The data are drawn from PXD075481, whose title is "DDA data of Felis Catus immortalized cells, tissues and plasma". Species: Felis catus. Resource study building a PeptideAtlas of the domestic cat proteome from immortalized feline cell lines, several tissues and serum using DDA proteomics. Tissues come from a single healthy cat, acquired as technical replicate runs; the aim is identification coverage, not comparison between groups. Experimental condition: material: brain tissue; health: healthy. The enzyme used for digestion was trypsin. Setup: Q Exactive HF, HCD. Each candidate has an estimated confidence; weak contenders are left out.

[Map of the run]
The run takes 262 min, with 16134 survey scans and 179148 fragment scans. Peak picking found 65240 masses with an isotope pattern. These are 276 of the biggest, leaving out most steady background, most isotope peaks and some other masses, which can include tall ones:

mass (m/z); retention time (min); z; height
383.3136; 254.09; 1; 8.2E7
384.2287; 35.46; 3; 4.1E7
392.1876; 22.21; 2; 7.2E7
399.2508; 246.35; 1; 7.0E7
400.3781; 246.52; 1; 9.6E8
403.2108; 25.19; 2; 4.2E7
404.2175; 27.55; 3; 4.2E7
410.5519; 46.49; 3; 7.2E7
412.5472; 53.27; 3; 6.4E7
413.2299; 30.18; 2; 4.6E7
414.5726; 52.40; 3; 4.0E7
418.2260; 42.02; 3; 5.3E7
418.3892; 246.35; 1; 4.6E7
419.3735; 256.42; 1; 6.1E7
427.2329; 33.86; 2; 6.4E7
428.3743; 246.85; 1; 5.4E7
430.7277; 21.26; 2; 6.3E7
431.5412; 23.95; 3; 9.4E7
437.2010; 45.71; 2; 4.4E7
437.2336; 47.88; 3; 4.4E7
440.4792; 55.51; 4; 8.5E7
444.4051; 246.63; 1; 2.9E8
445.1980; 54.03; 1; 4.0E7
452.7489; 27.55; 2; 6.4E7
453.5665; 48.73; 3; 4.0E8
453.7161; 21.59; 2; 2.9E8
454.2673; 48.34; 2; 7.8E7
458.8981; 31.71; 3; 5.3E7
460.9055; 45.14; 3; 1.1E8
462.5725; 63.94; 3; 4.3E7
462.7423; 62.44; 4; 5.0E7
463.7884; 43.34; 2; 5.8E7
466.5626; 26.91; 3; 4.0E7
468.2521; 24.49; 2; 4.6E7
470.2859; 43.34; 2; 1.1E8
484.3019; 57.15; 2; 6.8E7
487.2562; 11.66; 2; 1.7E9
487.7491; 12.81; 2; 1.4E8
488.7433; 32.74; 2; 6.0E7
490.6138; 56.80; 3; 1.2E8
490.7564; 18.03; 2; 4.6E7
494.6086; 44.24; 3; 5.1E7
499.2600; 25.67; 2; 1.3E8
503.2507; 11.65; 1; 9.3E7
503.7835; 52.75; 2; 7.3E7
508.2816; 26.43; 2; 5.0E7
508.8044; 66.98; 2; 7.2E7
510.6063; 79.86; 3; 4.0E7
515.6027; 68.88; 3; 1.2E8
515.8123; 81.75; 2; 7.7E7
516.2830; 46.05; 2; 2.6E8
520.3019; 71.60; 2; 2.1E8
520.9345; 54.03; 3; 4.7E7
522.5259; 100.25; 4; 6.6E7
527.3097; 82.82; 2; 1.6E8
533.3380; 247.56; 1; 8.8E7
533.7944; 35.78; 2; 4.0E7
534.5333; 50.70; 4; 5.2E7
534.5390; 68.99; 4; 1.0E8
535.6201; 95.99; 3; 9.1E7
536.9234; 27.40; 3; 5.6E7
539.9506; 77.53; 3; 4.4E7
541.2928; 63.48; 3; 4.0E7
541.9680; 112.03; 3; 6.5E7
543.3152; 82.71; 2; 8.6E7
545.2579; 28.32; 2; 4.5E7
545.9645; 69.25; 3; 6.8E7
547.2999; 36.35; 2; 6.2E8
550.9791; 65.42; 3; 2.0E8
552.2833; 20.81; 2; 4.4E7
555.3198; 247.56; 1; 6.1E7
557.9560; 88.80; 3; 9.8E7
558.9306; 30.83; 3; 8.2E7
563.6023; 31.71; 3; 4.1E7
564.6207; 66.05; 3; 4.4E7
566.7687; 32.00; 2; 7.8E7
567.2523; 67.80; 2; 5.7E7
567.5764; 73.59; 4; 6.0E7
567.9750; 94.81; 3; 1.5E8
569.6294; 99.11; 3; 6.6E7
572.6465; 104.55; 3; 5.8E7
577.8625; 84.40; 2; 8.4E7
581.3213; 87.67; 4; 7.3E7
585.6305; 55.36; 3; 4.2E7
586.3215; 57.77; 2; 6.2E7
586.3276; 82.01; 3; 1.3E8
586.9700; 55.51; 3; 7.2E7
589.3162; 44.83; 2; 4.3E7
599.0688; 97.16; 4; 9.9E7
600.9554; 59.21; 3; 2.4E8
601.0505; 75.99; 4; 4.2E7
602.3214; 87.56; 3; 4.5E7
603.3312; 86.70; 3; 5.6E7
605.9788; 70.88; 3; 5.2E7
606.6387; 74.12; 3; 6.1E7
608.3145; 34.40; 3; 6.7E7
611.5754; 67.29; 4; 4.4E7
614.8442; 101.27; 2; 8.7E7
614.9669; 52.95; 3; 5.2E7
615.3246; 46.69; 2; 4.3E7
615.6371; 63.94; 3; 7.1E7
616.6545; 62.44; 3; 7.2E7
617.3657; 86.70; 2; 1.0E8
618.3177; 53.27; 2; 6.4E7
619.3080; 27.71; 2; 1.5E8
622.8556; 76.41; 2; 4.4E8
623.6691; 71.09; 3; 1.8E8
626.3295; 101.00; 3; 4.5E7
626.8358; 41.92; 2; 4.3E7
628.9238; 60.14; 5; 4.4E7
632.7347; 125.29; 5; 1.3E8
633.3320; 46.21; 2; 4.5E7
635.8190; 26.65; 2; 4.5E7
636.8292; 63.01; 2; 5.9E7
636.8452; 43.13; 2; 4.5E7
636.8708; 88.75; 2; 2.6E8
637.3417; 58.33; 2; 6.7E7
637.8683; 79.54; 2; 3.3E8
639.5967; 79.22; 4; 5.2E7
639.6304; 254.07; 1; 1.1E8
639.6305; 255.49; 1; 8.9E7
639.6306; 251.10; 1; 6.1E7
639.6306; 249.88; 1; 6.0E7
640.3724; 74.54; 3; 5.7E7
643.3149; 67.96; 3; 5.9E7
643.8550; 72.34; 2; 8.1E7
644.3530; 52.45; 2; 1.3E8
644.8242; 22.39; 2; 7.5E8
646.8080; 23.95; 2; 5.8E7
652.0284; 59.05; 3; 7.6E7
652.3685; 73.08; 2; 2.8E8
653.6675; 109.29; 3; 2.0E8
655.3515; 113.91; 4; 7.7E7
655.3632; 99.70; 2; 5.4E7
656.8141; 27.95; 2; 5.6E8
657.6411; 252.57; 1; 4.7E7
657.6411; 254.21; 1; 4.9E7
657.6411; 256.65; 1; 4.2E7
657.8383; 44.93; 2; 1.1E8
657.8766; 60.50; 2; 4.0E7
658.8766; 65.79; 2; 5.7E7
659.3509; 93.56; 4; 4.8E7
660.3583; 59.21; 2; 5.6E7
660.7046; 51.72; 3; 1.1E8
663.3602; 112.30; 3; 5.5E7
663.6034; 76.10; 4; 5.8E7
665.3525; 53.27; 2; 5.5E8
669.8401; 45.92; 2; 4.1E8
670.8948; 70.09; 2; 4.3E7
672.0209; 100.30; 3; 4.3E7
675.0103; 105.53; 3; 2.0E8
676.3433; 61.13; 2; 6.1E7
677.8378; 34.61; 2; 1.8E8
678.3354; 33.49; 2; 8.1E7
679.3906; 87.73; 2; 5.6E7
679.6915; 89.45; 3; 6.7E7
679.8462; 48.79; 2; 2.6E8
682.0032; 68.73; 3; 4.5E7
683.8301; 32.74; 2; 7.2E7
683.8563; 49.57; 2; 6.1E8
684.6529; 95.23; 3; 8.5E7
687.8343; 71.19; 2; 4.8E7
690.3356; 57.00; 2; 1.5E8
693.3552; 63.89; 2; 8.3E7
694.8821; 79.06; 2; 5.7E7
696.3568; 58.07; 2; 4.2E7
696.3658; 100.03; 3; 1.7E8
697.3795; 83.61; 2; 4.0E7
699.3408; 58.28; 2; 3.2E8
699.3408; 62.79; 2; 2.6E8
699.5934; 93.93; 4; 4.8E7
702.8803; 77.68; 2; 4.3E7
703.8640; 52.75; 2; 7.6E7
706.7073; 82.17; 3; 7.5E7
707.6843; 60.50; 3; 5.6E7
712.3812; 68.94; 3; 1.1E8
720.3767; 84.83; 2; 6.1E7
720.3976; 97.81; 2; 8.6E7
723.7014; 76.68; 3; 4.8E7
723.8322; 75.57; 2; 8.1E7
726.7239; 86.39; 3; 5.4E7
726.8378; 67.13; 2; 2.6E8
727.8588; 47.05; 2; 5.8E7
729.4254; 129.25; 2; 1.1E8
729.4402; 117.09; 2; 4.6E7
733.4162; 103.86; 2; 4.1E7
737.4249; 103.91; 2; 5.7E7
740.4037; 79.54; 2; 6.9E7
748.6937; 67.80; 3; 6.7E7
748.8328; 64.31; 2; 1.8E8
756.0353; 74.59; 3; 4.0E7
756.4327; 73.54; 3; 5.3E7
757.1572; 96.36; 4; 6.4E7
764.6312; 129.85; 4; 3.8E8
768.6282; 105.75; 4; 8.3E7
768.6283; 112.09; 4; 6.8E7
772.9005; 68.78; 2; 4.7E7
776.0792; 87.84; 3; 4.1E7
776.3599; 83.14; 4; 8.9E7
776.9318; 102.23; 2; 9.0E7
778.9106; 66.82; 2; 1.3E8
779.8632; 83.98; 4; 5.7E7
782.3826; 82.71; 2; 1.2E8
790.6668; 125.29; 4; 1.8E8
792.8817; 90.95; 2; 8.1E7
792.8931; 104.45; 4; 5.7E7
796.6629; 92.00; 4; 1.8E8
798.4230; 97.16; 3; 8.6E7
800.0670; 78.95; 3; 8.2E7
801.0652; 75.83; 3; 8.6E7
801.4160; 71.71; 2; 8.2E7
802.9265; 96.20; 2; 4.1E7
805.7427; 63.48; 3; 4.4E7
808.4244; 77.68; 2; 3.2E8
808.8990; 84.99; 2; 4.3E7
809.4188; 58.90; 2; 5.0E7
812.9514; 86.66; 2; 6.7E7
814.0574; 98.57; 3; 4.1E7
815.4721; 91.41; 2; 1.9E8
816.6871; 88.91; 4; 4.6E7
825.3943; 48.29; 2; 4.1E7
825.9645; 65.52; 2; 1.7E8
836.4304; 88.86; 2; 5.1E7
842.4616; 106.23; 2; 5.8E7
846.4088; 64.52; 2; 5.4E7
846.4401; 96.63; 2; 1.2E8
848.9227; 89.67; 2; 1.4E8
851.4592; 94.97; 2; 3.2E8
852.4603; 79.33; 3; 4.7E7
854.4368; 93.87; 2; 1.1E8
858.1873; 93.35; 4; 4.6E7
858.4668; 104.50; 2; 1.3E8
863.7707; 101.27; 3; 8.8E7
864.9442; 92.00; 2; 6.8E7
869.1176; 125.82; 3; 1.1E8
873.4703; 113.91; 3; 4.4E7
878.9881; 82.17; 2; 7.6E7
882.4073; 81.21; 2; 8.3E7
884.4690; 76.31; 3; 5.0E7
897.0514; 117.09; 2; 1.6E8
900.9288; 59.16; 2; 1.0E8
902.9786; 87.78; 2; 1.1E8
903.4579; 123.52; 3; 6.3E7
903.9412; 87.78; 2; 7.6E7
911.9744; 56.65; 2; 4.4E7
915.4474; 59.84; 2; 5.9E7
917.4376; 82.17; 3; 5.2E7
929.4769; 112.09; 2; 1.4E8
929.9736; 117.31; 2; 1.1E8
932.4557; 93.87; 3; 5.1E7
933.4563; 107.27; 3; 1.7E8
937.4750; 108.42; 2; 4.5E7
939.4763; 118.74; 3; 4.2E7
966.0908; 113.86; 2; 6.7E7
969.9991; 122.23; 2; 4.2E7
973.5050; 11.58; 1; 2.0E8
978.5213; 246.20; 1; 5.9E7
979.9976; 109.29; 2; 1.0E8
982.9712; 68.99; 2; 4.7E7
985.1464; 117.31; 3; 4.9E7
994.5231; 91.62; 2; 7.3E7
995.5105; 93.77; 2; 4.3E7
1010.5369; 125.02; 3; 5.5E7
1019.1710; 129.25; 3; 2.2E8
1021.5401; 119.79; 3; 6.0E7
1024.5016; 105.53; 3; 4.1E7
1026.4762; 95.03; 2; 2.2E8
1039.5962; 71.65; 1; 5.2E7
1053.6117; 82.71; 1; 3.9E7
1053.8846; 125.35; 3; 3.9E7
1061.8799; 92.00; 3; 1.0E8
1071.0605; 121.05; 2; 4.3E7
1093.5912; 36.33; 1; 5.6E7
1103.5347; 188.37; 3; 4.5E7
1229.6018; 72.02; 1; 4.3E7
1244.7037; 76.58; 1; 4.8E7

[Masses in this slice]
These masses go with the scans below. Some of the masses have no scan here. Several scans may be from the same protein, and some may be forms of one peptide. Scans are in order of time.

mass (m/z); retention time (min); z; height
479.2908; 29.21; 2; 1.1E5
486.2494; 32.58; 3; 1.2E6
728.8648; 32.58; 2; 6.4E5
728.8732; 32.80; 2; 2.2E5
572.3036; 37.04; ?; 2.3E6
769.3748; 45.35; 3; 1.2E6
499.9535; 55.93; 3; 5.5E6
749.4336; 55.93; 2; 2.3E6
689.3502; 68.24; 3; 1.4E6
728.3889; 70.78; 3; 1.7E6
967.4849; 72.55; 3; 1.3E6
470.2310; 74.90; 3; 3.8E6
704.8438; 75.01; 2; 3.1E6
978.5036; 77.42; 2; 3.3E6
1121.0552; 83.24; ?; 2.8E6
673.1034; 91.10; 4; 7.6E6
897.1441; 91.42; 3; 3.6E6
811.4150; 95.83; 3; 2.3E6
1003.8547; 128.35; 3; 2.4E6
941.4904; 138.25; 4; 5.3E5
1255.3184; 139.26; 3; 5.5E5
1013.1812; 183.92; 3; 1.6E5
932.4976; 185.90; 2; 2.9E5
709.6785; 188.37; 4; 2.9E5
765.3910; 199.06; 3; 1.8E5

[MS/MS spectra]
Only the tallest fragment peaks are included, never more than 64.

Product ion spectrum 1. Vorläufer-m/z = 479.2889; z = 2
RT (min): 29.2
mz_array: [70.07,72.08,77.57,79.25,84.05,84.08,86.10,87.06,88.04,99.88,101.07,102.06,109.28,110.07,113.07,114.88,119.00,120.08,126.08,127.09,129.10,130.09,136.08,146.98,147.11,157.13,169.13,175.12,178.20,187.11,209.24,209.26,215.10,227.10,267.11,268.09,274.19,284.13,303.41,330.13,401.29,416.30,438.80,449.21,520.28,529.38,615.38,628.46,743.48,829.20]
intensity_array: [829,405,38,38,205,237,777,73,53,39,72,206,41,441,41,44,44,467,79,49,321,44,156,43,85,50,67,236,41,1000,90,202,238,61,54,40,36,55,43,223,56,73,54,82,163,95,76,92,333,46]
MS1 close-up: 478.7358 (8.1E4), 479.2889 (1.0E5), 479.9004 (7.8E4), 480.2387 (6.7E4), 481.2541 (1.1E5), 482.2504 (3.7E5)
Putative IDs:
1. DVDVILRK | 98%
Source protein: Palmitoyl-protein thioesterase ABHD10, mitochondrial (ABHD10, A0ABI7XEW4)
Identified fragments: y1 at 147.11 | y3 at 416.30 | y4 at 529.38 | y5 at 628.46 | y6 at 743.48 | b2 at 215.10 | b3 at 330.13 | y1-H2O at 129.10 | y1-NH3 at 130.09 | a1 at 88.04 | a2 at 187.11 | Imm-V at 72.08 | Imm-K-NH3 at 84.08 | Imm-L/I at 86.10

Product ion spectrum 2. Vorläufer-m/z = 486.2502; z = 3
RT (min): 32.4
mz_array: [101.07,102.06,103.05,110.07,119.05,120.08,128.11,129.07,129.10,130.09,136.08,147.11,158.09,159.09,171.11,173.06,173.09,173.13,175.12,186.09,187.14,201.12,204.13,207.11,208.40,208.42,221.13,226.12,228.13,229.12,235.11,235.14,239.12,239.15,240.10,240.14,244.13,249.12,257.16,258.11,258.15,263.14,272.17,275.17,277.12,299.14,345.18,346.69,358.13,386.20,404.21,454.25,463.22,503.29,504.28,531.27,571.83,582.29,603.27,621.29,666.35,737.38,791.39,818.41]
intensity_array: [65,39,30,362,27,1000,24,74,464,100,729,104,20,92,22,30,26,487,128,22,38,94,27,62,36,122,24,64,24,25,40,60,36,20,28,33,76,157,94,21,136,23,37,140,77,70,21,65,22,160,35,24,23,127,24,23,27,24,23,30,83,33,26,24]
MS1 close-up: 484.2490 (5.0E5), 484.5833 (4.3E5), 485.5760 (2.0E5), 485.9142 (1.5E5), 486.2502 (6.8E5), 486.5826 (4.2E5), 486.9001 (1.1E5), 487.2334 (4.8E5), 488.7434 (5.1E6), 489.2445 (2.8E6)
Putative IDs:
1. FEDKTVAYVEQK | 99%
Source protein: Protein disulfide-isomerase (PDIA3, A0ABI8ACP4)
Identified fragments: y1 at 147.11 | y2 at 275.17 | y3 at 404.21 | y4 at 503.29 | y5 at 666.35 | y6 at 737.38 | b2 at 277.12 | b5 at 621.29 | b7 at 791.39 | y1-H2O at 129.10 | y1-NH3 at 130.09 | y2-H2O at 257.16 | y2-NH3 at 258.15 | y3-H2O at 386.20 | b5-H2O at 603.27 | a2 at 249.12 | int(VA) at 171.11 | int(TV-CO) at 173.13 | int(TV) at 201.12 | int(AY-CO) at 207.11 | int(VE) at 229.12 | int(AY) at 235.11 | int(EQ-H2O) at 240.10 | int(DK) at 244.13 | int(EQ) at 258.11 | int(DKT) at 345.18 | int(AYVE) at 463.22 | Imm-Q at 101.07 | Imm-E at 102.06 | Imm-F at 120.08 | Imm-Y at 136.08

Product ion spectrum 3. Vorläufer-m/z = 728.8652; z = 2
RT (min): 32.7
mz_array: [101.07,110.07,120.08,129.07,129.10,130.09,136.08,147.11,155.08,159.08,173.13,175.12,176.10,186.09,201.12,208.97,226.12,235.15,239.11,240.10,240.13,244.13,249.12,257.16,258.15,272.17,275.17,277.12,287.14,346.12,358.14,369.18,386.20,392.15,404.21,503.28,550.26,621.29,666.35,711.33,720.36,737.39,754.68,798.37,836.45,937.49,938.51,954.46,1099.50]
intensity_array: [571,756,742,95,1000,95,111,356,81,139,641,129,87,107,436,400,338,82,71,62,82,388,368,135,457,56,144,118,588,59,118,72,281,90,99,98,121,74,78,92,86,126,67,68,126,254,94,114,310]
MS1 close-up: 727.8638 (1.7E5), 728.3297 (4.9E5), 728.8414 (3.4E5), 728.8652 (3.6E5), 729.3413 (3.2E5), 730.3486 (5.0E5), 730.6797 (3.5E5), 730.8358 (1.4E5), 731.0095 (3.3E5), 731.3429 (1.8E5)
The same neutral mass as scan 2, at another charge and at about the same time. The peaks in common include scan 2's b2, b5, y1, y2, y3, y4, y5 and y6.
Putative IDs:
1. FEDKTVAYVEQK | 99%
Source protein: Protein disulfide-isomerase (PDIA3, A0ABI8ACP4)
Identified fragments: y1 at 147.11 | y2 at 275.17 | y3 at 404.21 | y4 at 503.28 | y5 at 666.35 | y6 at 737.39 | y7 at 836.45 | y8 at 937.49 | b2 at 277.12 | b3 at 392.15 | b5 at 621.29 | b6 at 720.36 | b8 at 954.46 | y1-H2O at 129.10 | y1-NH3 at 130.09 | y2-H2O at 257.16 | y2-NH3 at 258.15 | y3-H2O at 386.20 | a2 at 249.12 | Imm-Q at 101.07 | Imm-F at 120.08 | Imm-Y at 136.08

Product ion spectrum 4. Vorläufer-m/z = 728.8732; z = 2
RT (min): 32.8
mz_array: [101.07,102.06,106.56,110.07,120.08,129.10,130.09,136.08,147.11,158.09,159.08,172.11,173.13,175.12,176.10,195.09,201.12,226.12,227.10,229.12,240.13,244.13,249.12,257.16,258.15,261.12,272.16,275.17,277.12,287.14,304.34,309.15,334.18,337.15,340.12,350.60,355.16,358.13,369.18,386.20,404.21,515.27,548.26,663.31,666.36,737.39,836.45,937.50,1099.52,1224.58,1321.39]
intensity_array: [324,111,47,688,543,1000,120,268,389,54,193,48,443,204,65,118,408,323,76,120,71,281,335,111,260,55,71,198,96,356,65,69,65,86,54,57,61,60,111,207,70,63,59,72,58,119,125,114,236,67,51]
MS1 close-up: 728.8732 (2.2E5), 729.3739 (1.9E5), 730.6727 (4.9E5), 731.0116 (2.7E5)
The same neutral mass as scan 2, at another charge and at about the same time. Recurring here: that scan's b2, y1, y2, y3, y5 and y6.
Putative IDs:
1. FEDKTVAYVEQK | 99%
Source protein: Protein disulfide-isomerase (PDIA3, A0ABI8ACP4)
Identified fragments: y1 at 147.11 | y2 at 275.17 | y3 at 404.21 | y5 at 666.36 | y6 at 737.39 | y7 at 836.45 | y8 at 937.50 | b2 at 277.12 | y1-H2O at 129.10 | y1-NH3 at 130.09 | y2-H2O at 257.16 | y2-NH3 at 258.15 | y3-H2O at 386.20 | a2 at 249.12 | int(TVA) at 272.16 | int(VAY) at 334.18 | Imm-Q at 101.07 | Imm-E at 102.06 | Imm-F at 120.08 | Imm-Y at 136.08

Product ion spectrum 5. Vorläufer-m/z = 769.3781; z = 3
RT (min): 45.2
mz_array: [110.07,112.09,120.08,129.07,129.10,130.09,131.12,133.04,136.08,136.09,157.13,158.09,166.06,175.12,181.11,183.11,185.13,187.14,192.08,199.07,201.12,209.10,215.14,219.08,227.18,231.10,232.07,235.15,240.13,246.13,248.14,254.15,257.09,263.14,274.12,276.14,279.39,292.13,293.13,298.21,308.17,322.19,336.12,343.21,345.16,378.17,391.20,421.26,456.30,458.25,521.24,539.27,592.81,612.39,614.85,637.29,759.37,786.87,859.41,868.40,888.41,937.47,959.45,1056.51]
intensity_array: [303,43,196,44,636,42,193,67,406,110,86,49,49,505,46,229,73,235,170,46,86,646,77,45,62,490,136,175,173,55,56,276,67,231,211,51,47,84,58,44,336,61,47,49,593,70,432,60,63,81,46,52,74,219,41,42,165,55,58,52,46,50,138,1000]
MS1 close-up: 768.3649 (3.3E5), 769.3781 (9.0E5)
Putative IDs:
1. LC[+57.0215]ALLYGDSEKPAESGGSQPAR | 99%
Source protein: Glutamate decarboxylase 2 (GAD2, A0ABI7YK01)
Identified fragments: y1 at 175.12 | y3 at 343.21 | y8 at 759.37 | y9 at 888.41 | y10 at 959.45 | y11 at 1056.51 | y12 2+ at 592.81 | y16 2+ at 786.87 | y17 2+ at 868.40 | b2 at 274.12 | b3 at 345.16 | b4 at 458.25 | y1-NH3 at 158.09 | a2 at 246.13 | int(ALL) at 298.21 | int(YGD) at 336.12 | Imm-R-NH3 at 112.09 | Imm-C(cam) at 133.04 | Imm-Y at 136.08

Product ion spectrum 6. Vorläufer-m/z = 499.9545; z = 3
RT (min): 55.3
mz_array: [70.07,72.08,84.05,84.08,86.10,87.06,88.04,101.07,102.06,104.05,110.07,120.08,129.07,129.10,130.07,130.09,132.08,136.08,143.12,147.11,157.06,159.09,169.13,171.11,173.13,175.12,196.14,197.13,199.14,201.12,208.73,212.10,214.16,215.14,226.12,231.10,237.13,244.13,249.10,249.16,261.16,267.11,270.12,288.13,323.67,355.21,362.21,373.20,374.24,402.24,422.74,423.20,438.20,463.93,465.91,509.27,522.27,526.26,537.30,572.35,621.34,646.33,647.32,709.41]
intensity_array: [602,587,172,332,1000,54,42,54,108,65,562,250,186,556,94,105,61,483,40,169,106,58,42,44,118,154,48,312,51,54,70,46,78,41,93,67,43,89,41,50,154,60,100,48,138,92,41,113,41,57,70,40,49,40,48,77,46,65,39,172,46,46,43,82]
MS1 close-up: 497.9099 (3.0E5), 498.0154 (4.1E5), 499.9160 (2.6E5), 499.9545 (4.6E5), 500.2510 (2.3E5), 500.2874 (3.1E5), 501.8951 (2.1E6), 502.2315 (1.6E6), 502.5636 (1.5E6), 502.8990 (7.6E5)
Putative IDs:
1. QIGVEHVVVYINK | 90%
Source protein: Elongation factor Tu (TUFM, A0ABI7Z494)
Identified fragments: y1 at 147.11 | y2 at 261.16 | y3 at 374.24 | y4 at 537.30 | y1-H2O at 129.10 | y1-NH3 at 130.09 | y2-NH3 at 244.13 | b5-H2O at 509.27 | b6-H2O at 646.33 | b6-NH3 at 647.32 | b6-H2O 2+ at 323.67 | b7-H2O 2+ at 373.20 | b8-H2O 2+ at 422.74 | a1 at 101.07 | a2 at 214.16 | int(IG-CO) at 143.12 | int(IG) at 171.11 | int(VV) at 199.14 | int(HV) at 237.13 | int(EH-H2O) at 249.10 | int(EH) at 267.11 | int(VVY) at 362.21 | int(GVEH) at 423.20 | Imm-V at 72.08 | Imm-E-H2O at 84.05 | Imm-K-NH3 at 84.08 | Imm-L/I at 86.10 | Imm-N at 87.06 | Imm-E at 102.06 | Imm-H at 110.07 | Imm-Y at 136.08

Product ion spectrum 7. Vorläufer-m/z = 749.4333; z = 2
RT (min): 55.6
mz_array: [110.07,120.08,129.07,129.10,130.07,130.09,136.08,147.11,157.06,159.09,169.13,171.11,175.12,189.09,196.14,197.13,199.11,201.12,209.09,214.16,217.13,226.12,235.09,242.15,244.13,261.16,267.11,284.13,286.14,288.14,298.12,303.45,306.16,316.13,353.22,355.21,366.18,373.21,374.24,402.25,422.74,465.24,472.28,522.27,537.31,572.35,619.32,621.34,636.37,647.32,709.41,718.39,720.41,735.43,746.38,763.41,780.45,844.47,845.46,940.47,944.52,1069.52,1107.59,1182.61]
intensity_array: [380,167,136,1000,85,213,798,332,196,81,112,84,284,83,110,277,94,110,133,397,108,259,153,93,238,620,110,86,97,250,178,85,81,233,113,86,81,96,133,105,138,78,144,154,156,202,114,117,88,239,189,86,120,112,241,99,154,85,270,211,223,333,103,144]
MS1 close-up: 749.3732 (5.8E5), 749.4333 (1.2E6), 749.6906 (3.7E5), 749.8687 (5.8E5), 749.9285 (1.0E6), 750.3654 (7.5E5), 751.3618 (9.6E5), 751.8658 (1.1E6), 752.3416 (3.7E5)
Same neutral mass as scan 6, in a different charge state and at about the same time. Recurring here: scan 6's y1, y2, y3 and y4.
Putative IDs:
1. QIGVEHVVVYINK | 99%
Source protein: Elongation factor Tu (TUFM, A0ABI7Z494)
Identified fragments: y1 at 147.11 | y2 at 261.16 | y3 at 374.24 | y4 at 537.31 | y5 at 636.37 | b2 at 242.15 | b7 at 763.41 | y1-H2O at 129.10 | y1-NH3 at 130.09 | y2-NH3 at 244.13 | b6-NH3 at 647.32 | b7-NH3 at 746.38 | b7-H2O 2+ at 373.21 | b8-H2O at 844.47 | b8-NH3 at 845.46 | b8-H2O 2+ at 422.74 | b9-NH3 at 944.52 | b9-H2O 2+ at 472.28 | b10-NH3 at 1107.59 | a2 at 214.16 | int(IG) at 171.11 | int(EH) at 267.11 | int(GVE) at 286.14 | int(VEH) at 366.18 | Imm-H at 110.07 | Imm-Y at 136.08
Likely also present: EWIEC[+57.0215]AHGIGGIR [z=2] - y1 at 175.12 | b2 at 316.13 | y4 at 402.25 | y6 at 572.35 | y7 at 709.41 | y8 at 780.45 | y9 at 940.47 | y10 at 1069.52 | y11 at 1182.61

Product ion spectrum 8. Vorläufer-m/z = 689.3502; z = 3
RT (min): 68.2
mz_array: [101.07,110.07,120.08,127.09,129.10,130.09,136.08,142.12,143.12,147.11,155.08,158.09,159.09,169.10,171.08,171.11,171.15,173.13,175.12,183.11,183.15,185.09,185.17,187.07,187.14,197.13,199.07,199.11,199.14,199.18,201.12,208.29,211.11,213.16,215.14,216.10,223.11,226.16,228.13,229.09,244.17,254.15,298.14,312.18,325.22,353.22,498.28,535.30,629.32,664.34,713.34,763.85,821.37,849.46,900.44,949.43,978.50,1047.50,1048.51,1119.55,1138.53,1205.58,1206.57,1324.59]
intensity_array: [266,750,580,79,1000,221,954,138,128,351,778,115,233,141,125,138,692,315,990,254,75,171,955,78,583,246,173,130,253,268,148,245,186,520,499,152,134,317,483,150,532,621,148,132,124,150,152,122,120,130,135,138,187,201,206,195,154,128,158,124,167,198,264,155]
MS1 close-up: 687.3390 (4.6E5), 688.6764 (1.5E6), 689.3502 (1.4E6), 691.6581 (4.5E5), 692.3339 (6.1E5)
Putative IDs:
1. LVLTLTTDAC[+57.0215]EGKENFVR | 99%
Source protein: Neuroendocrine convertase 2 (PCSK2, A0ABI7VVY2)
Identified fragments: y1 at 175.12 | y4 at 535.30 | y5 at 664.34 | y7 at 849.46 | y8 at 978.50 | y9 at 1138.53 | y11 at 1324.59 | y13 2+ at 763.85 | b2 at 213.16 | y1-NH3 at 158.09 | a2 at 185.17 | Imm-F at 120.08

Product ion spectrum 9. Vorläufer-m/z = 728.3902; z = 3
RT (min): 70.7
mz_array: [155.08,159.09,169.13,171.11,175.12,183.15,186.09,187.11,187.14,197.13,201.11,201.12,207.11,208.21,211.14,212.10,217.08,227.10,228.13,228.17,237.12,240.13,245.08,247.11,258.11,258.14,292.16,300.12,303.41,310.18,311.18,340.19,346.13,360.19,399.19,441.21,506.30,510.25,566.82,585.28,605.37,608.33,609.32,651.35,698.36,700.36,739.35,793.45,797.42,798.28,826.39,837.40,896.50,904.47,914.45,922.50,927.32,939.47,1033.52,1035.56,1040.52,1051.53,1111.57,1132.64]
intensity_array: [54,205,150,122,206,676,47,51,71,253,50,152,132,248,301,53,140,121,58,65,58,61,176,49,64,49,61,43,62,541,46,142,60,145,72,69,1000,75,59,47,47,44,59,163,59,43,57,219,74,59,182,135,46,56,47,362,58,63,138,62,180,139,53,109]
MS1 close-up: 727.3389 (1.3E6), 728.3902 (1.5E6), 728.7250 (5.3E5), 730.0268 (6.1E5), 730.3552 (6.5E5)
Putative IDs:
1. VKTYTDELTPIESTVPVYK | 99%
Source protein: NADH dehydrogenase [ubiquinone] iron-sulfur protein 3, mitochondrial (NDUFS3, A0ABI7Y8K6)
Identified fragments: y2 at 310.18 | y4 at 506.30 | y5 at 605.37 | y7 at 793.45 | y8 at 922.50 | y9 at 1035.56 | y10 at 1132.64 | y10 2+ at 566.82 | b2 at 228.17 | b7 at 837.40 | b9 at 1051.53 | y2-H2O at 292.16 | y8-H2O at 904.47 | y11-H2O 2+ at 608.33 | b2-NH3 at 211.14 | b9-H2O at 1033.52 | int(PIE) at 340.19 | int(TDE) at 346.13 | int(PVY) at 360.19

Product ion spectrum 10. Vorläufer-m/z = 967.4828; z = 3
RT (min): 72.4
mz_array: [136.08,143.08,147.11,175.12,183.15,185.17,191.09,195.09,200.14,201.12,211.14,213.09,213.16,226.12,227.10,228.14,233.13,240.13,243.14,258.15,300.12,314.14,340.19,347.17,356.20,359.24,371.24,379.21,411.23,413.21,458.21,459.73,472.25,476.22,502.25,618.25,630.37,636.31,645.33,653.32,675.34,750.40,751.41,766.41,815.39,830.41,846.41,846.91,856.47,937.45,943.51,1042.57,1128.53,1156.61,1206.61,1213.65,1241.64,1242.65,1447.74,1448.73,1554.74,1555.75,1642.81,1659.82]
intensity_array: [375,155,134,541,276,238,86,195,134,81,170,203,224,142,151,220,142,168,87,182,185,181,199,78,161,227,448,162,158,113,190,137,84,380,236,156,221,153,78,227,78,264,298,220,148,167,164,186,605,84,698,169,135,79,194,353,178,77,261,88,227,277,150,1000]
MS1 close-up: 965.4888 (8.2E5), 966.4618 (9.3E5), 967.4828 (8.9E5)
Putative IDs:
1. SMKEPLEAQNIPDSFGNVSPEMKPVR | 99%
Source protein: Cystatin LXN-type domain-containing protein (LXN, A0ABI7WYP2)
Identified fragments: y1 at 175.12 | y3 at 371.24 | y5 at 630.37 | y7 at 856.47 | y8 at 943.51 | y8 2+ at 472.25 | y9 at 1042.57 | y10 at 1156.61 | y11 at 1213.65 | y13 at 1447.74 | y15 at 1659.82 | y15 2+ at 830.41 | b3 at 347.17 | b4 at 476.22 | b7 at 815.39 | b10 at 1128.53 | b11 at 1241.64 | y15-NH3 at 1642.81 | b4-H2O at 458.21 | a2 at 191.09 | int(PL-CO) at 183.15 | int(NI-CO) at 200.14 | int(PL) at 211.14 | int(PD) at 213.09 | int(EP) at 227.10 | int(NI) at 228.14 | int(KE-H2O) at 240.13 | int(LE) at 243.14 | int(KE) at 258.15 | int(PDS) at 300.12 | int(AQN) at 314.14 | int(EPL) at 340.19 | int(QNI) at 356.20 | int(PLEA) at 411.23 | int(PDSFGN) at 618.25 | int(PLEAQN) at 653.32

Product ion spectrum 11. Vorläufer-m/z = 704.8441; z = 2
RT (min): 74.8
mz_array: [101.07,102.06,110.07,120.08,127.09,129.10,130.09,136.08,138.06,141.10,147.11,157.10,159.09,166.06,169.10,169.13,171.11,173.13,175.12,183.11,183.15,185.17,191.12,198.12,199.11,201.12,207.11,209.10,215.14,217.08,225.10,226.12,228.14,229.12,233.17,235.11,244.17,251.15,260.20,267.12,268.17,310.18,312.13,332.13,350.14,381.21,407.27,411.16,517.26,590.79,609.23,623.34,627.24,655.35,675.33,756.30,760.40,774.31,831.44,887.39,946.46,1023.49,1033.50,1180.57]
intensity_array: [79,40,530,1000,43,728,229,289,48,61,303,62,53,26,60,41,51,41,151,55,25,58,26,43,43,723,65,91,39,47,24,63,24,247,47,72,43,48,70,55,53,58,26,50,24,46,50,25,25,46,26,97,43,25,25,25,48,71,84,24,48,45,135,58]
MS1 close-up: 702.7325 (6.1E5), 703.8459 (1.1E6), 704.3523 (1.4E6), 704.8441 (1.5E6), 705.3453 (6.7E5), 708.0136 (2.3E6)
Putative IDs:
1. DLFSDAHSEFLK | 99%
Source protein: Protein disulfide-isomerase (PDIA3, A0ABI8ACP4)
Identified fragments: y1 at 147.11 | y2 at 260.20 | y3 at 407.27 | y5 at 623.34 | y6 at 760.40 | y7 at 831.44 | y8 at 946.46 | y9 at 1033.50 | y9 2+ at 517.26 | y10 at 1180.57 | y10 2+ at 590.79 | b2 at 229.12 | y1-H2O at 129.10 | y1-NH3 at 130.09 | a2 at 201.12 | int(FS-CO) at 207.11 | int(AH) at 209.10 | int(SE) at 217.08 | int(HS) at 225.10 | int(FS) at 235.11 | int(FSD-H2O) at 332.13 | int(FSD) at 350.14 | int(SDAH) at 411.16 | Imm-E at 102.06 | Imm-H at 110.07 | Imm-F at 120.08

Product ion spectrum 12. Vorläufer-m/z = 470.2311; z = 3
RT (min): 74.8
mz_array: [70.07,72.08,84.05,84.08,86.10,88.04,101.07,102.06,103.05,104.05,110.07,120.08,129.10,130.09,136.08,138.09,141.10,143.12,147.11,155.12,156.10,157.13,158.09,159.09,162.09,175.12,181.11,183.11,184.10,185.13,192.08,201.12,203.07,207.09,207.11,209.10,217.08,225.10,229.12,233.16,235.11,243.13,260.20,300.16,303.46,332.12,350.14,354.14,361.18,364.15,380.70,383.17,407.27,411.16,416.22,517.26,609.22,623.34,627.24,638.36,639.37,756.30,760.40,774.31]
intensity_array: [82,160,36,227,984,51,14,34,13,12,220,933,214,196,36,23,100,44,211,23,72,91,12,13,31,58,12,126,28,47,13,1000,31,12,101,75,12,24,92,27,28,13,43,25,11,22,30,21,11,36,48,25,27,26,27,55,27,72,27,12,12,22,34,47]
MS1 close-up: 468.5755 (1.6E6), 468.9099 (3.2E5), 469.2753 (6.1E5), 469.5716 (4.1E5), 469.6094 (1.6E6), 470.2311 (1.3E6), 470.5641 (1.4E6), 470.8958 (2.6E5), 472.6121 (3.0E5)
The same neutral mass as scan 11, in a different charge state and at about the same time. Shared peaks include that scan's b2, y1, y2, y3, y5, y6 and y9 2+.
Putative IDs:
1. DLFSDAHSEFLK | 99%
Source protein: Protein disulfide-isomerase (PDIA3, A0ABI8ACP4)
Identified fragments: y1 at 147.11 | y2 at 260.20 | y3 at 407.27 | y5 at 623.34 | y6 at 760.40 | y6 2+ at 380.70 | y7 2+ at 416.22 | y9 2+ at 517.26 | b2 at 229.12 | y1-H2O at 129.10 | y1-NH3 at 130.09 | a1 at 88.04 | a2 at 201.12 | int(AH-CO) at 181.11 | int(SD) at 203.07 | int(FS-CO) at 207.11 | int(AH) at 209.10 | int(SE) at 217.08 | int(HS) at 225.10 | int(FS) at 235.11 | int(FSD-H2O) at 332.12 | int(FSD) at 350.14 | int(HSE) at 354.14 | int(SEF) at 364.15 | int(SDAH) at 411.16 | Imm-E-H2O at 84.05 | Imm-K-NH3 at 84.08 | Imm-L/I at 86.10 | Imm-E at 102.06 | Imm-H at 110.07 | Imm-F at 120.08

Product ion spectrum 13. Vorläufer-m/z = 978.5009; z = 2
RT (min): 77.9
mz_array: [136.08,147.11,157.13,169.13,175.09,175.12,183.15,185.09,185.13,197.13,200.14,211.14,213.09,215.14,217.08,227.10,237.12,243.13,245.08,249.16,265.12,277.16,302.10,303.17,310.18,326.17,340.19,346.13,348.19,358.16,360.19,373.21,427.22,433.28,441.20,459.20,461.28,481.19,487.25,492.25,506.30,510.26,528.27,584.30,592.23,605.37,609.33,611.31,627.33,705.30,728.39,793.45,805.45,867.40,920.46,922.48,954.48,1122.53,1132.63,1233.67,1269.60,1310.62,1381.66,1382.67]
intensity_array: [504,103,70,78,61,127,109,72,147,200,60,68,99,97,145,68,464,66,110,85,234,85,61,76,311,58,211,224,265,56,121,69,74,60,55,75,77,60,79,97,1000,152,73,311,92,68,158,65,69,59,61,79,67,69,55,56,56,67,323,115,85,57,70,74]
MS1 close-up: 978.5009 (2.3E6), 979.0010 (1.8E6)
Compared with scan 9, this peptide measures about 227.16 Da lighter. Recurring here: that scan's y2, y4, y5, y7 and y10.
Putative IDs:
1. TYTDELTPIESTVPVYK | 99%
Source protein: NADH dehydrogenase [ubiquinone] iron-sulfur protein 3, mitochondrial (NDUFS3, A0ABI7Y8K6)
Identified fragments: y1 at 147.11 | y2 at 310.18 | y4 at 506.30 | y5 at 605.37 | y7 at 793.45 | y10 at 1132.63 | y11 at 1233.67 | b2 at 265.12 | b4 at 481.19 | b5-H2O at 592.23 | b6-H2O at 705.30 | a2 at 237.12 | int(VP-CO) at 169.13 | int(PI-CO) at 183.15 | int(VP) at 197.13 | int(PI) at 211.14 | int(LT) at 215.14 | int(TD) at 217.08 | int(EL) at 243.13 | int(DE) at 245.08 | int(PIE) at 340.19 | int(TDE) at 346.13 | int(DEL) at 358.16 | int(PVY) at 360.19 | int(PIEST) at 528.27 | int(PIESTV) at 627.33 | Imm-Y at 136.08

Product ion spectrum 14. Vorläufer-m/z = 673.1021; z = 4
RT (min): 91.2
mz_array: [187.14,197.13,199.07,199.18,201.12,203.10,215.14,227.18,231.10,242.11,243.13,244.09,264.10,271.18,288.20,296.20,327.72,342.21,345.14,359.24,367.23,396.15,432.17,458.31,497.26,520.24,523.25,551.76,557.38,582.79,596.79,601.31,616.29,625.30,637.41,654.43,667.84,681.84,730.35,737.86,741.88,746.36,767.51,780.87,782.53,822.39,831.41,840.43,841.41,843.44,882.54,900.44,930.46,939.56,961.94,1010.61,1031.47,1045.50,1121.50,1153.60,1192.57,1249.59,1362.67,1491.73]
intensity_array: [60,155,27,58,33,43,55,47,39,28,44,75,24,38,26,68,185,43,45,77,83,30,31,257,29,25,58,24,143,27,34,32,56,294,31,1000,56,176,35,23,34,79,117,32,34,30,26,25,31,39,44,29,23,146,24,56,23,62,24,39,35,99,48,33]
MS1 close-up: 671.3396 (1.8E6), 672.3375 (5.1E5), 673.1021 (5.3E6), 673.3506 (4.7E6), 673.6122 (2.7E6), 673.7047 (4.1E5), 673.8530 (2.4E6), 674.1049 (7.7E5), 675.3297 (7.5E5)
Putative IDs:
1. KTFSHELSDFGLESTAGDIPVVAIR | 99%
Source protein: Protein disulfide-isomerase (PDIA3, A0ABI8ACP4)
Identified fragments: y2 at 288.20 | y3 at 359.24 | y4 at 458.31 | y5 at 557.38 | y6 at 654.43 | y6 2+ at 327.72 | y7 at 767.51 | y8 at 882.54 | y9 at 939.56 | b5 at 601.31 | b6 at 730.35 | b7 at 843.44 | b8 at 930.46 | b9 at 1045.50 | b9 2+ at 523.25 | b10 at 1192.57 | b10 2+ at 596.79 | b11 at 1249.59 | b11 2+ at 625.30 | b12 at 1362.67 | b12 2+ at 681.84 | b13 at 1491.73 | b13 2+ at 746.36 | b18 2+ at 961.94 | y2-NH3 at 271.18 | y3-NH3 at 342.21 | y6-NH3 at 637.41 | b11-H2O 2+ at 616.29 | b14-H2O 2+ at 780.87 | int(PV) at 197.13 | int(LS) at 201.12 | int(EL-CO) at 215.14 | int(EL) at 243.13 | int(AGD) at 244.09 | int(PVV) at 296.20 | int(TAGD) at 345.14 | int(PVVA) at 367.23

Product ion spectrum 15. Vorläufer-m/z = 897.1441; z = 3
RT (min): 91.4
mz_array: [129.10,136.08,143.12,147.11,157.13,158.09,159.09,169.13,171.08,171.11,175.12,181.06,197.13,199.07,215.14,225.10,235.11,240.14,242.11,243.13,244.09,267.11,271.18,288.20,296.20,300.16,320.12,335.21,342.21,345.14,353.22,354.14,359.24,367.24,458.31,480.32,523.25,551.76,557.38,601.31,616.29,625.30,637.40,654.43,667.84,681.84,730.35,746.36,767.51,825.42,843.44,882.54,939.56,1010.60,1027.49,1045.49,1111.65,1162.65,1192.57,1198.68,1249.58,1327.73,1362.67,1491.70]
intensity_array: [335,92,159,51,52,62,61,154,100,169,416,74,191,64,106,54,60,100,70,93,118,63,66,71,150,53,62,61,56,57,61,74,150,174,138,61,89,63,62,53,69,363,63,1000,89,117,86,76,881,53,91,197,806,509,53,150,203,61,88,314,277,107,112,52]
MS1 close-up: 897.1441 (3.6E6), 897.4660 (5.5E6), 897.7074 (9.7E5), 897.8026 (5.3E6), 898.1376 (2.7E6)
The same neutral mass as scan 14, in a different charge state and at about the same time. The peaks in common include that scan's y2, y3, y4, y5, y6, y7, y8 and y9.
Putative IDs:
1. KTFSHELSDFGLESTAGDIPVVAIR | 99%
Source protein: Protein disulfide-isomerase (PDIA3, A0ABI8ACP4)
Identified fragments: y1 at 175.12 | y2 at 288.20 | y3 at 359.24 | y4 at 458.31 | y5 at 557.38 | y6 at 654.43 | y7 at 767.51 | y8 at 882.54 | y9 at 939.56 | y10 at 1010.60 | y11 at 1111.65 | y12 at 1198.68 | y13 at 1327.73 | b5 at 601.31 | b6 at 730.35 | b7 at 843.44 | b9 at 1045.49 | b9 2+ at 523.25 | b10 at 1192.57 | b11 at 1249.58 | b11 2+ at 625.30 | b12 at 1362.67 | b12 2+ at 681.84 | b13 2+ at 746.36 | y1-NH3 at 158.09 | y2-NH3 at 271.18 | y3-NH3 at 342.21 | y6-NH3 at 637.40 | b7-H2O at 825.42 | b9-H2O at 1027.49 | b11-H2O 2+ at 616.29 | int(GL-CO) at 143.12 | int(PV-CO) at 169.13 | int(GL) at 171.11 | int(PV) at 197.13 | int(EL-CO) at 215.14 | int(SH) at 225.10 | int(FS) at 235.11 | int(EL) at 243.13 | int(AGD) at 244.09 | int(HE) at 267.11 | int(PVV) at 296.20 | int(GLE) at 300.16 | int(DFG) at 320.12 | int(TAGD) at 345.14 | int(SHE) at 354.14 | int(PVVA) at 367.24 | int(PVVAI) at 480.32

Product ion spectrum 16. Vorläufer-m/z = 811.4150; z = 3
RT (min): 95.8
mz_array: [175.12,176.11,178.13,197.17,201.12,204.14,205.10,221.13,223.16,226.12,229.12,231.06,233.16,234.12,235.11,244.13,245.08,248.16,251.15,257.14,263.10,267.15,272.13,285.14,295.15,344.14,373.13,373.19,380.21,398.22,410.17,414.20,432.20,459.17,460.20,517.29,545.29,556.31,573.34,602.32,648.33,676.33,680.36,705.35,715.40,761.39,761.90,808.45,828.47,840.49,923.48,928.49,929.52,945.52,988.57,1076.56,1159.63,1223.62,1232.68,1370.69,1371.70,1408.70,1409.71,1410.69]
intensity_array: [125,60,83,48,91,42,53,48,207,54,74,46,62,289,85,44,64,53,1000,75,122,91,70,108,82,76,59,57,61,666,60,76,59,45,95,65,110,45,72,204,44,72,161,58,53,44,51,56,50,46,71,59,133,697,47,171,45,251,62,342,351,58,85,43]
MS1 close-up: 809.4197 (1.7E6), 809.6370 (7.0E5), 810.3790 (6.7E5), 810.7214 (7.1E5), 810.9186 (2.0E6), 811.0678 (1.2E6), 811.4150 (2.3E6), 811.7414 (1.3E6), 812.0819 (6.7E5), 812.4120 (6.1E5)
Putative IDs: unknown

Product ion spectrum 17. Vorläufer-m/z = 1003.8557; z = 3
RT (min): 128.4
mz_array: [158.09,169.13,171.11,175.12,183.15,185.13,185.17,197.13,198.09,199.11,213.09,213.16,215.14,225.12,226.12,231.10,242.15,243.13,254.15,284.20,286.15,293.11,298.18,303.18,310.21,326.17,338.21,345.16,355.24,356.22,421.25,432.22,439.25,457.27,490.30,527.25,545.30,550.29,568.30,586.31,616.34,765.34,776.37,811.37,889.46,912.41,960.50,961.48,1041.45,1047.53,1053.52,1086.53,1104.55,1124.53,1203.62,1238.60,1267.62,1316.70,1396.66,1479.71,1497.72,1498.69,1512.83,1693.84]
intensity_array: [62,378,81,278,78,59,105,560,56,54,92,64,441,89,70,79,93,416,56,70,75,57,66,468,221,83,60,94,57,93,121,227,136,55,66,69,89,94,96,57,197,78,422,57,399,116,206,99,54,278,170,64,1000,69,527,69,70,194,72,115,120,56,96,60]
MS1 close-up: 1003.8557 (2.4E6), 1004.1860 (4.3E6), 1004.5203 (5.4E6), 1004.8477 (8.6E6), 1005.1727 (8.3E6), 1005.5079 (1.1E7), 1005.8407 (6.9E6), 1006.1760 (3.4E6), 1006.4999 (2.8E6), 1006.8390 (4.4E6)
Putative IDs:
1. ELLTEFGYKGEETPVIVGSALC[+57.0215]ALEQR | 99%
Source protein: Elongation factor Tu (TUFM, A0ABI7Z494)
Identified fragments: y1 at 175.12 | y2 at 303.18 | y3 at 432.22 | y4 at 545.30 | y5 at 616.34 | y6 at 776.37 | y7 at 889.46 | y8 at 960.50 | y9 at 1047.53 | y10 at 1104.55 | y11 at 1203.62 | y12 at 1316.70 | y14 at 1512.83 | b2 at 243.13 | b3 at 356.22 | b4 at 457.27 | b5 at 586.31 | b11 at 1267.62 | b12 at 1396.66 | b13 at 1497.72 | b15 at 1693.84 | y1-NH3 at 158.09 | y2-NH3 at 286.15 | y10-H2O at 1086.53 | b2-H2O at 225.12 | b3-H2O at 338.21 | b4-H2O at 439.25 | b5-H2O at 568.30 | b13-H2O at 1479.71 | a2 at 215.14 | int(PV-CO) at 169.13 | int(TP-CO) at 171.11 | int(AL) at 185.13 | int(VI-CO) at 185.17 | int(PV) at 197.13 | int(TP) at 199.11 | int(TE-H2O) at 213.09 | int(VI) at 213.16 | int(TE) at 231.10 | int(TPV) at 298.18 | int(PVI) at 310.21

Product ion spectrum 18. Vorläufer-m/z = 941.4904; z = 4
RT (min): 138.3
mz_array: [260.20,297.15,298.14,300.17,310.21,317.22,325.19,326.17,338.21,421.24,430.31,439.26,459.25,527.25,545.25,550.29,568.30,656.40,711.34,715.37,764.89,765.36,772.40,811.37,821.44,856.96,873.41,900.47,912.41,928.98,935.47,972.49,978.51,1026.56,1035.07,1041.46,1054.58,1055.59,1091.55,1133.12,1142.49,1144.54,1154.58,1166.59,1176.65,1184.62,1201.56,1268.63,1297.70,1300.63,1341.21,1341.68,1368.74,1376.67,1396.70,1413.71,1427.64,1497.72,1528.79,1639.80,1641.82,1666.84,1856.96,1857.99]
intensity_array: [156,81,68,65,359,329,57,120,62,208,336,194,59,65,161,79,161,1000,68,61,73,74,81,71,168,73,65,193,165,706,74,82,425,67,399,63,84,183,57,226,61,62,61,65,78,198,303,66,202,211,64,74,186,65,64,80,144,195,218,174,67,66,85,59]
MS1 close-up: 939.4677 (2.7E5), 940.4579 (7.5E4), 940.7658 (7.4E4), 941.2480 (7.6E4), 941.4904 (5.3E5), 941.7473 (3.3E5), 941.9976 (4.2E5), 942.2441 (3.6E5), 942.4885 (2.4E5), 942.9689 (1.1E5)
Putative IDs:
1. ELLTEFGYKGEETPVIVGSALC[+57.0215]ALEQRDPELGLK selected as M+1 | 99%
Source protein: Elongation factor Tu (TUFM, A0ABI7Z494)
Identified fragments: y2 at 260.20 | y3 at 317.22 | y4 at 430.31 | y6 at 656.40 | y9 at 1055.59 | y10 at 1184.62 | y11 at 1297.70 | y12 at 1368.74 | y13 at 1528.79 | y13 2+ at 764.89 | y14 2+ at 821.44 | y15 2+ at 856.96 | y16 2+ at 900.47 | y17 at 1856.96 | y17 2+ at 928.98 | y18 2+ at 978.51 | y19 2+ at 1035.07 | y21 2+ at 1133.12 | y25 2+ at 1341.21 | b13 at 1497.72 | b30 2+ at 1666.84 | y19-NH3 2+ at 1026.56 | b3-H2O at 338.21 | b4-H2O at 439.26 | b5-H2O at 568.30 | b6-H2O at 715.37 | b7-H2O at 772.40 | int(PVI) at 310.21

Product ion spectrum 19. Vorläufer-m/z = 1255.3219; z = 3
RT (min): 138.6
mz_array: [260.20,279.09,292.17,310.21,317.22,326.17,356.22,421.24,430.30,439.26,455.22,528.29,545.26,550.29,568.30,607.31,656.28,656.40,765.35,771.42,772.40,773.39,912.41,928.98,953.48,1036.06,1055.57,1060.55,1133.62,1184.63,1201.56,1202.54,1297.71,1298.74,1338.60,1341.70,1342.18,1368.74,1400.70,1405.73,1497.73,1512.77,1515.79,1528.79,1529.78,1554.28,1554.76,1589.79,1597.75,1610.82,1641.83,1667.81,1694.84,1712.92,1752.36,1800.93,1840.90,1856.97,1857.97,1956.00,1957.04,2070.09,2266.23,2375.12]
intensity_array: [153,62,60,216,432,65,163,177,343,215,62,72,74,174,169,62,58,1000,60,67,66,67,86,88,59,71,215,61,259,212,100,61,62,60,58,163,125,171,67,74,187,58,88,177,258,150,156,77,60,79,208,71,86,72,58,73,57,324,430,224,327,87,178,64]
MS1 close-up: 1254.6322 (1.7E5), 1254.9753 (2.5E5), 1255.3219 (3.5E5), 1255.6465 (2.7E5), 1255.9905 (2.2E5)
Putative IDs:
1. ELLTEFGYKGEETPVIVGSALC[+57.0215]ALEQRDPELGLK selected as M+2 | 99%
Source protein: Elongation factor Tu (TUFM, A0ABI7Z494)
Identified fragments: y2 at 260.20 | y3 at 317.22 | y4 at 430.30 | y6 at 656.40 | y7 at 771.42 | y9 at 1055.57 | y9 2+ at 528.29 | y10 at 1184.63 | y11 at 1297.71 | y12 at 1368.74 | y13 at 1528.79 | y14 at 1641.83 | y15 at 1712.92 | y17 at 1856.97 | y17 2+ at 928.98 | y18 at 1956.00 | b3 at 356.22 | b8 at 953.48 | b13 at 1497.73 | y31-H2O 2+ at 1694.84 | b4-H2O at 439.26 | b5-H2O at 568.30 | b7-H2O at 772.40 | int(YK) at 292.17 | int(PVI) at 310.21 | int(DPEL) at 455.22 | y13 13C at 1529.78 | y17 13C at 1857.97

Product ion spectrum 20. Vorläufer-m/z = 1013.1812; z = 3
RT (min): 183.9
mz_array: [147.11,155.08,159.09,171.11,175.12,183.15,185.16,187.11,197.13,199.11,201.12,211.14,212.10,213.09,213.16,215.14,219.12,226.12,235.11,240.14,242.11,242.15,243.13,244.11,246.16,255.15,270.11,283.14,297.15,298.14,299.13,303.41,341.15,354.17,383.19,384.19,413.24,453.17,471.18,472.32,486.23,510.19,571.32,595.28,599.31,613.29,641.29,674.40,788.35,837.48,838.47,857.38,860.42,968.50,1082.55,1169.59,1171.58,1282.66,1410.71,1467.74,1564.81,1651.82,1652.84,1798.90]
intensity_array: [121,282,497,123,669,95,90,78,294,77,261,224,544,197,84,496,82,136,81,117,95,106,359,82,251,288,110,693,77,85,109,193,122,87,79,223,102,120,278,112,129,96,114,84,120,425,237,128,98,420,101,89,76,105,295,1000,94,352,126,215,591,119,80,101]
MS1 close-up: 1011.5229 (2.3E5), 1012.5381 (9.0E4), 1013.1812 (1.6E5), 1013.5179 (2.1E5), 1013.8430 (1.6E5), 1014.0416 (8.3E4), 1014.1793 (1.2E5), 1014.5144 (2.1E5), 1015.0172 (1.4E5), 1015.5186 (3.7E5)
Putative IDs:
1. EIIGWPGGSGDGIFSPGGAISNMYAMLIAR | 98%
Source protein: Glutamate decarboxylase 2 (GAD2, A0ABI7YK01)
Identified fragments: y1 at 175.12 | y2 at 246.16 | y4 at 472.32 | y6 at 674.40 | y7 at 837.48 | y8 at 968.50 | y9 at 1082.55 | y10 at 1169.59 | y11 at 1282.66 | y13 at 1410.71 | y14 at 1467.74 | y15 at 1564.81 | y16 at 1651.82 | y17 at 1798.90 | y24 2+ at 1171.58 | b2 at 243.13 | b4 at 413.24 | a2 at 215.14 | int(PG) at 155.08 | int(IG) at 171.11 | int(IS) at 201.12 | int(PGG) at 212.10 | int(FS) at 235.11 | int(SPG) at 242.11 | int(GAI) at 242.15 | int(GW) at 244.11 | int(PGGA) at 283.14 | int(PGGS) at 299.13 | int(PGGSGD) at 471.18 | Imm-W at 159.09

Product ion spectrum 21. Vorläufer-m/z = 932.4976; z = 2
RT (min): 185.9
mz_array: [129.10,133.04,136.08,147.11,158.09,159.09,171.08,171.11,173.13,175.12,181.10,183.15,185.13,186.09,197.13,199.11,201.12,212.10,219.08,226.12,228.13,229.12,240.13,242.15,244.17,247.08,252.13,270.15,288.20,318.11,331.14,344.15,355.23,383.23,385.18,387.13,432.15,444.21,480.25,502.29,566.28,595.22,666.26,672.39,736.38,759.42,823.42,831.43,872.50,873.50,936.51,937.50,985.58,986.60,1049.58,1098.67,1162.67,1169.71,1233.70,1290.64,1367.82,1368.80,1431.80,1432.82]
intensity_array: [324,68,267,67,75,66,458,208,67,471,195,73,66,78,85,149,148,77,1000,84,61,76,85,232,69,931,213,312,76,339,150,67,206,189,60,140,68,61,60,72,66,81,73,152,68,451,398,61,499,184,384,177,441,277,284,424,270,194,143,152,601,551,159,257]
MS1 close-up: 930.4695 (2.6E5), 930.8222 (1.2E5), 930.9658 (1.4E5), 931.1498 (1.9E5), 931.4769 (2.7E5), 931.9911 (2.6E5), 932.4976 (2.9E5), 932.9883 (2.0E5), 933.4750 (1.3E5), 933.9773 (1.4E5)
Putative IDs:
1. SDIQLLVYTIDDLIDK | 60%
2. NMEGYRQRLSELVLR | 10%
3. none of these | 30%
The fragments do not clearly separate these candidates.
Source protein: Palmitoyl-protein thioesterase ABHD10, mitochondrial (ABHD10, A0ABI7XEW4), if the peptide is right
Identified fragments, assuming the first: y1 at 147.11 | y7 at 831.43 | b4 at 444.21 | y1-H2O at 129.10 | Imm-Y at 136.08
Likely also present: DMANPTALLLSAVM[+15.9949]MLR [z=2] - y1 at 175.12 | b2 at 247.08 | y2 at 288.20 | b3 at 318.11 | b4 at 432.15 | y4 at 566.28 | y6 at 736.38 | y7 at 823.42 | y9 at 1049.58 | y10 at 1162.67 | y13 at 1431.80

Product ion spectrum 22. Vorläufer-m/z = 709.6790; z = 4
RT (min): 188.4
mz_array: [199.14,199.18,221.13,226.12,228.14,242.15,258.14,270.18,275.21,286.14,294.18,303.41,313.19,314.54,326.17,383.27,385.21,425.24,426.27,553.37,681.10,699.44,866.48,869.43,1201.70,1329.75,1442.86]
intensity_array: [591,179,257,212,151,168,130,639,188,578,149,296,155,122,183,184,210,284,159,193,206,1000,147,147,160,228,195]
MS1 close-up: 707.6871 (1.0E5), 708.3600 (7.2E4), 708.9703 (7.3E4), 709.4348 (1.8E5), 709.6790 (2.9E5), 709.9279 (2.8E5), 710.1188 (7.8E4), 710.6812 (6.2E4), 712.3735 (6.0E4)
Putative IDs:
1. VVALIGIATAVDGLVIQFNQLPVEVKK selected as M+1 | 90%
Source protein: Palmitoyl-protein thioesterase ABHD10, mitochondrial (ABHD10, A0ABI7XEW4)
Identified fragments: y2 at 275.21 | y6 at 699.44 | y10 at 1201.70 | y11 at 1329.75 | b2 at 199.14 | b3 at 270.18 | b4 at 383.27 | b6 at 553.37 | int(IQ) at 242.15 | int(AVD) at 286.14 | int(VDGL) at 385.21 | int(PVEV) at 425.24

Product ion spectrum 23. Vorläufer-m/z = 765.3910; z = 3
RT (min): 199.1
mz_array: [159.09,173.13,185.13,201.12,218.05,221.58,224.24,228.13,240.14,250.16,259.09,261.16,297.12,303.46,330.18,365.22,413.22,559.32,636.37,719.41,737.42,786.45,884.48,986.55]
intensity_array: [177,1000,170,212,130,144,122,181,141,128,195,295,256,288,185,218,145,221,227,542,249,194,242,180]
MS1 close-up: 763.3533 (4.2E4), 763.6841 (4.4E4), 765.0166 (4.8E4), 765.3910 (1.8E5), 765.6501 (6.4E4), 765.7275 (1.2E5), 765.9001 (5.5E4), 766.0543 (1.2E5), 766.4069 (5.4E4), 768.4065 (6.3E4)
Putative IDs: no peptide assigned

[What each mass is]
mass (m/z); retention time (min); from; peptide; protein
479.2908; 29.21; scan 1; DVDVILRK; ABHD10
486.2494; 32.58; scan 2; FEDKTVAYVEQK; PDIA3
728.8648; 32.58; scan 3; FEDKTVAYVEQK; PDIA3
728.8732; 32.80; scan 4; FEDKTVAYVEQK; PDIA3
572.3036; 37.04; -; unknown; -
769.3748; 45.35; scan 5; LC[+57.0215]ALLYGDSEKPAESGGSQPAR; GAD2
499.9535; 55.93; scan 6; QIGVEHVVVYINK; TUFM
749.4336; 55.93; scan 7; QIGVEHVVVYINK; TUFM
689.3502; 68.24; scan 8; LVLTLTTDAC[+57.0215]EGKENFVR; PCSK2
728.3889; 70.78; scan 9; VKTYTDELTPIESTVPVYK; NDUFS3
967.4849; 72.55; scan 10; SMKEPLEAQNIPDSFGNVSPEMKPVR; LXN
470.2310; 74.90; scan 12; DLFSDAHSEFLK; PDIA3
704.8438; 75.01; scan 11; DLFSDAHSEFLK; PDIA3
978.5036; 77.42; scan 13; TYTDELTPIESTVPVYK; NDUFS3
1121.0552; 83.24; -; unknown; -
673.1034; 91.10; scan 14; KTFSHELSDFGLESTAGDIPVVAIR; PDIA3
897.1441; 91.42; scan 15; KTFSHELSDFGLESTAGDIPVVAIR; PDIA3
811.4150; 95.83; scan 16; unknown; -
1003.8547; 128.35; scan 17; ELLTEFGYKGEETPVIVGSALC[+57.0215]ALEQR; TUFM
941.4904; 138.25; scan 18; ELLTEFGYKGEETPVIVGSALC[+57.0215]ALEQRDPELGLK selected as M+1; TUFM
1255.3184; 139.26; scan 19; ELLTEFGYKGEETPVIVGSALC[+57.0215]ALEQRDPELGLK selected as M+2; TUFM
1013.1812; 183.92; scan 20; EIIGWPGGSGDGIFSPGGAISNMYAMLIAR; GAD2
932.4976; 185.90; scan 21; SDIQLLVYTIDDLIDK (uncertain); ABHD10, if the peptide is right
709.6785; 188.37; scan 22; VVALIGIATAVDGLVIQFNQLPVEVKK selected as M+1; ABHD10
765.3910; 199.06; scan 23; unknown; -

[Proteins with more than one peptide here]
- Scans 1 and 22: 2 peptides of Palmitoyl-protein thioesterase ABHD10, mitochondrial (ABHD10, A0ABI7XEW4). These scans cover residues 238-264 and 337-344 of its 375 residues. Scan 21 may belong here too.
- Scans 2, 3, 4, 11, 12, 14 and 15: 3 peptides of Protein disulfide-isomerase (PDIA3, A0ABI8ACP4). These scans cover residues 162-173, 215-226 and 305-329 of its 505 residues.
- Scans 5 and 20: 2 peptides of Glutamate decarboxylase 2 (GAD2, A0ABI7YK01). These scans cover residues 44-65 and 226-255 of its 585 residues.
- Scans 6, 7, 17, 18 and 19: 3 peptides of Elongation factor Tu (TUFM, A0ABI7Z494). These scans cover residues 441-453 and 472-505 of its 723 residues.
- Scans 9 and 13: 2 peptides of NADH dehydrogenase [ubiquinone] iron-sulfur protein 3, mitochondrial (NDUFS3, A0ABI7Y8K6). These scans cover residues 206-224 of its 327 residues.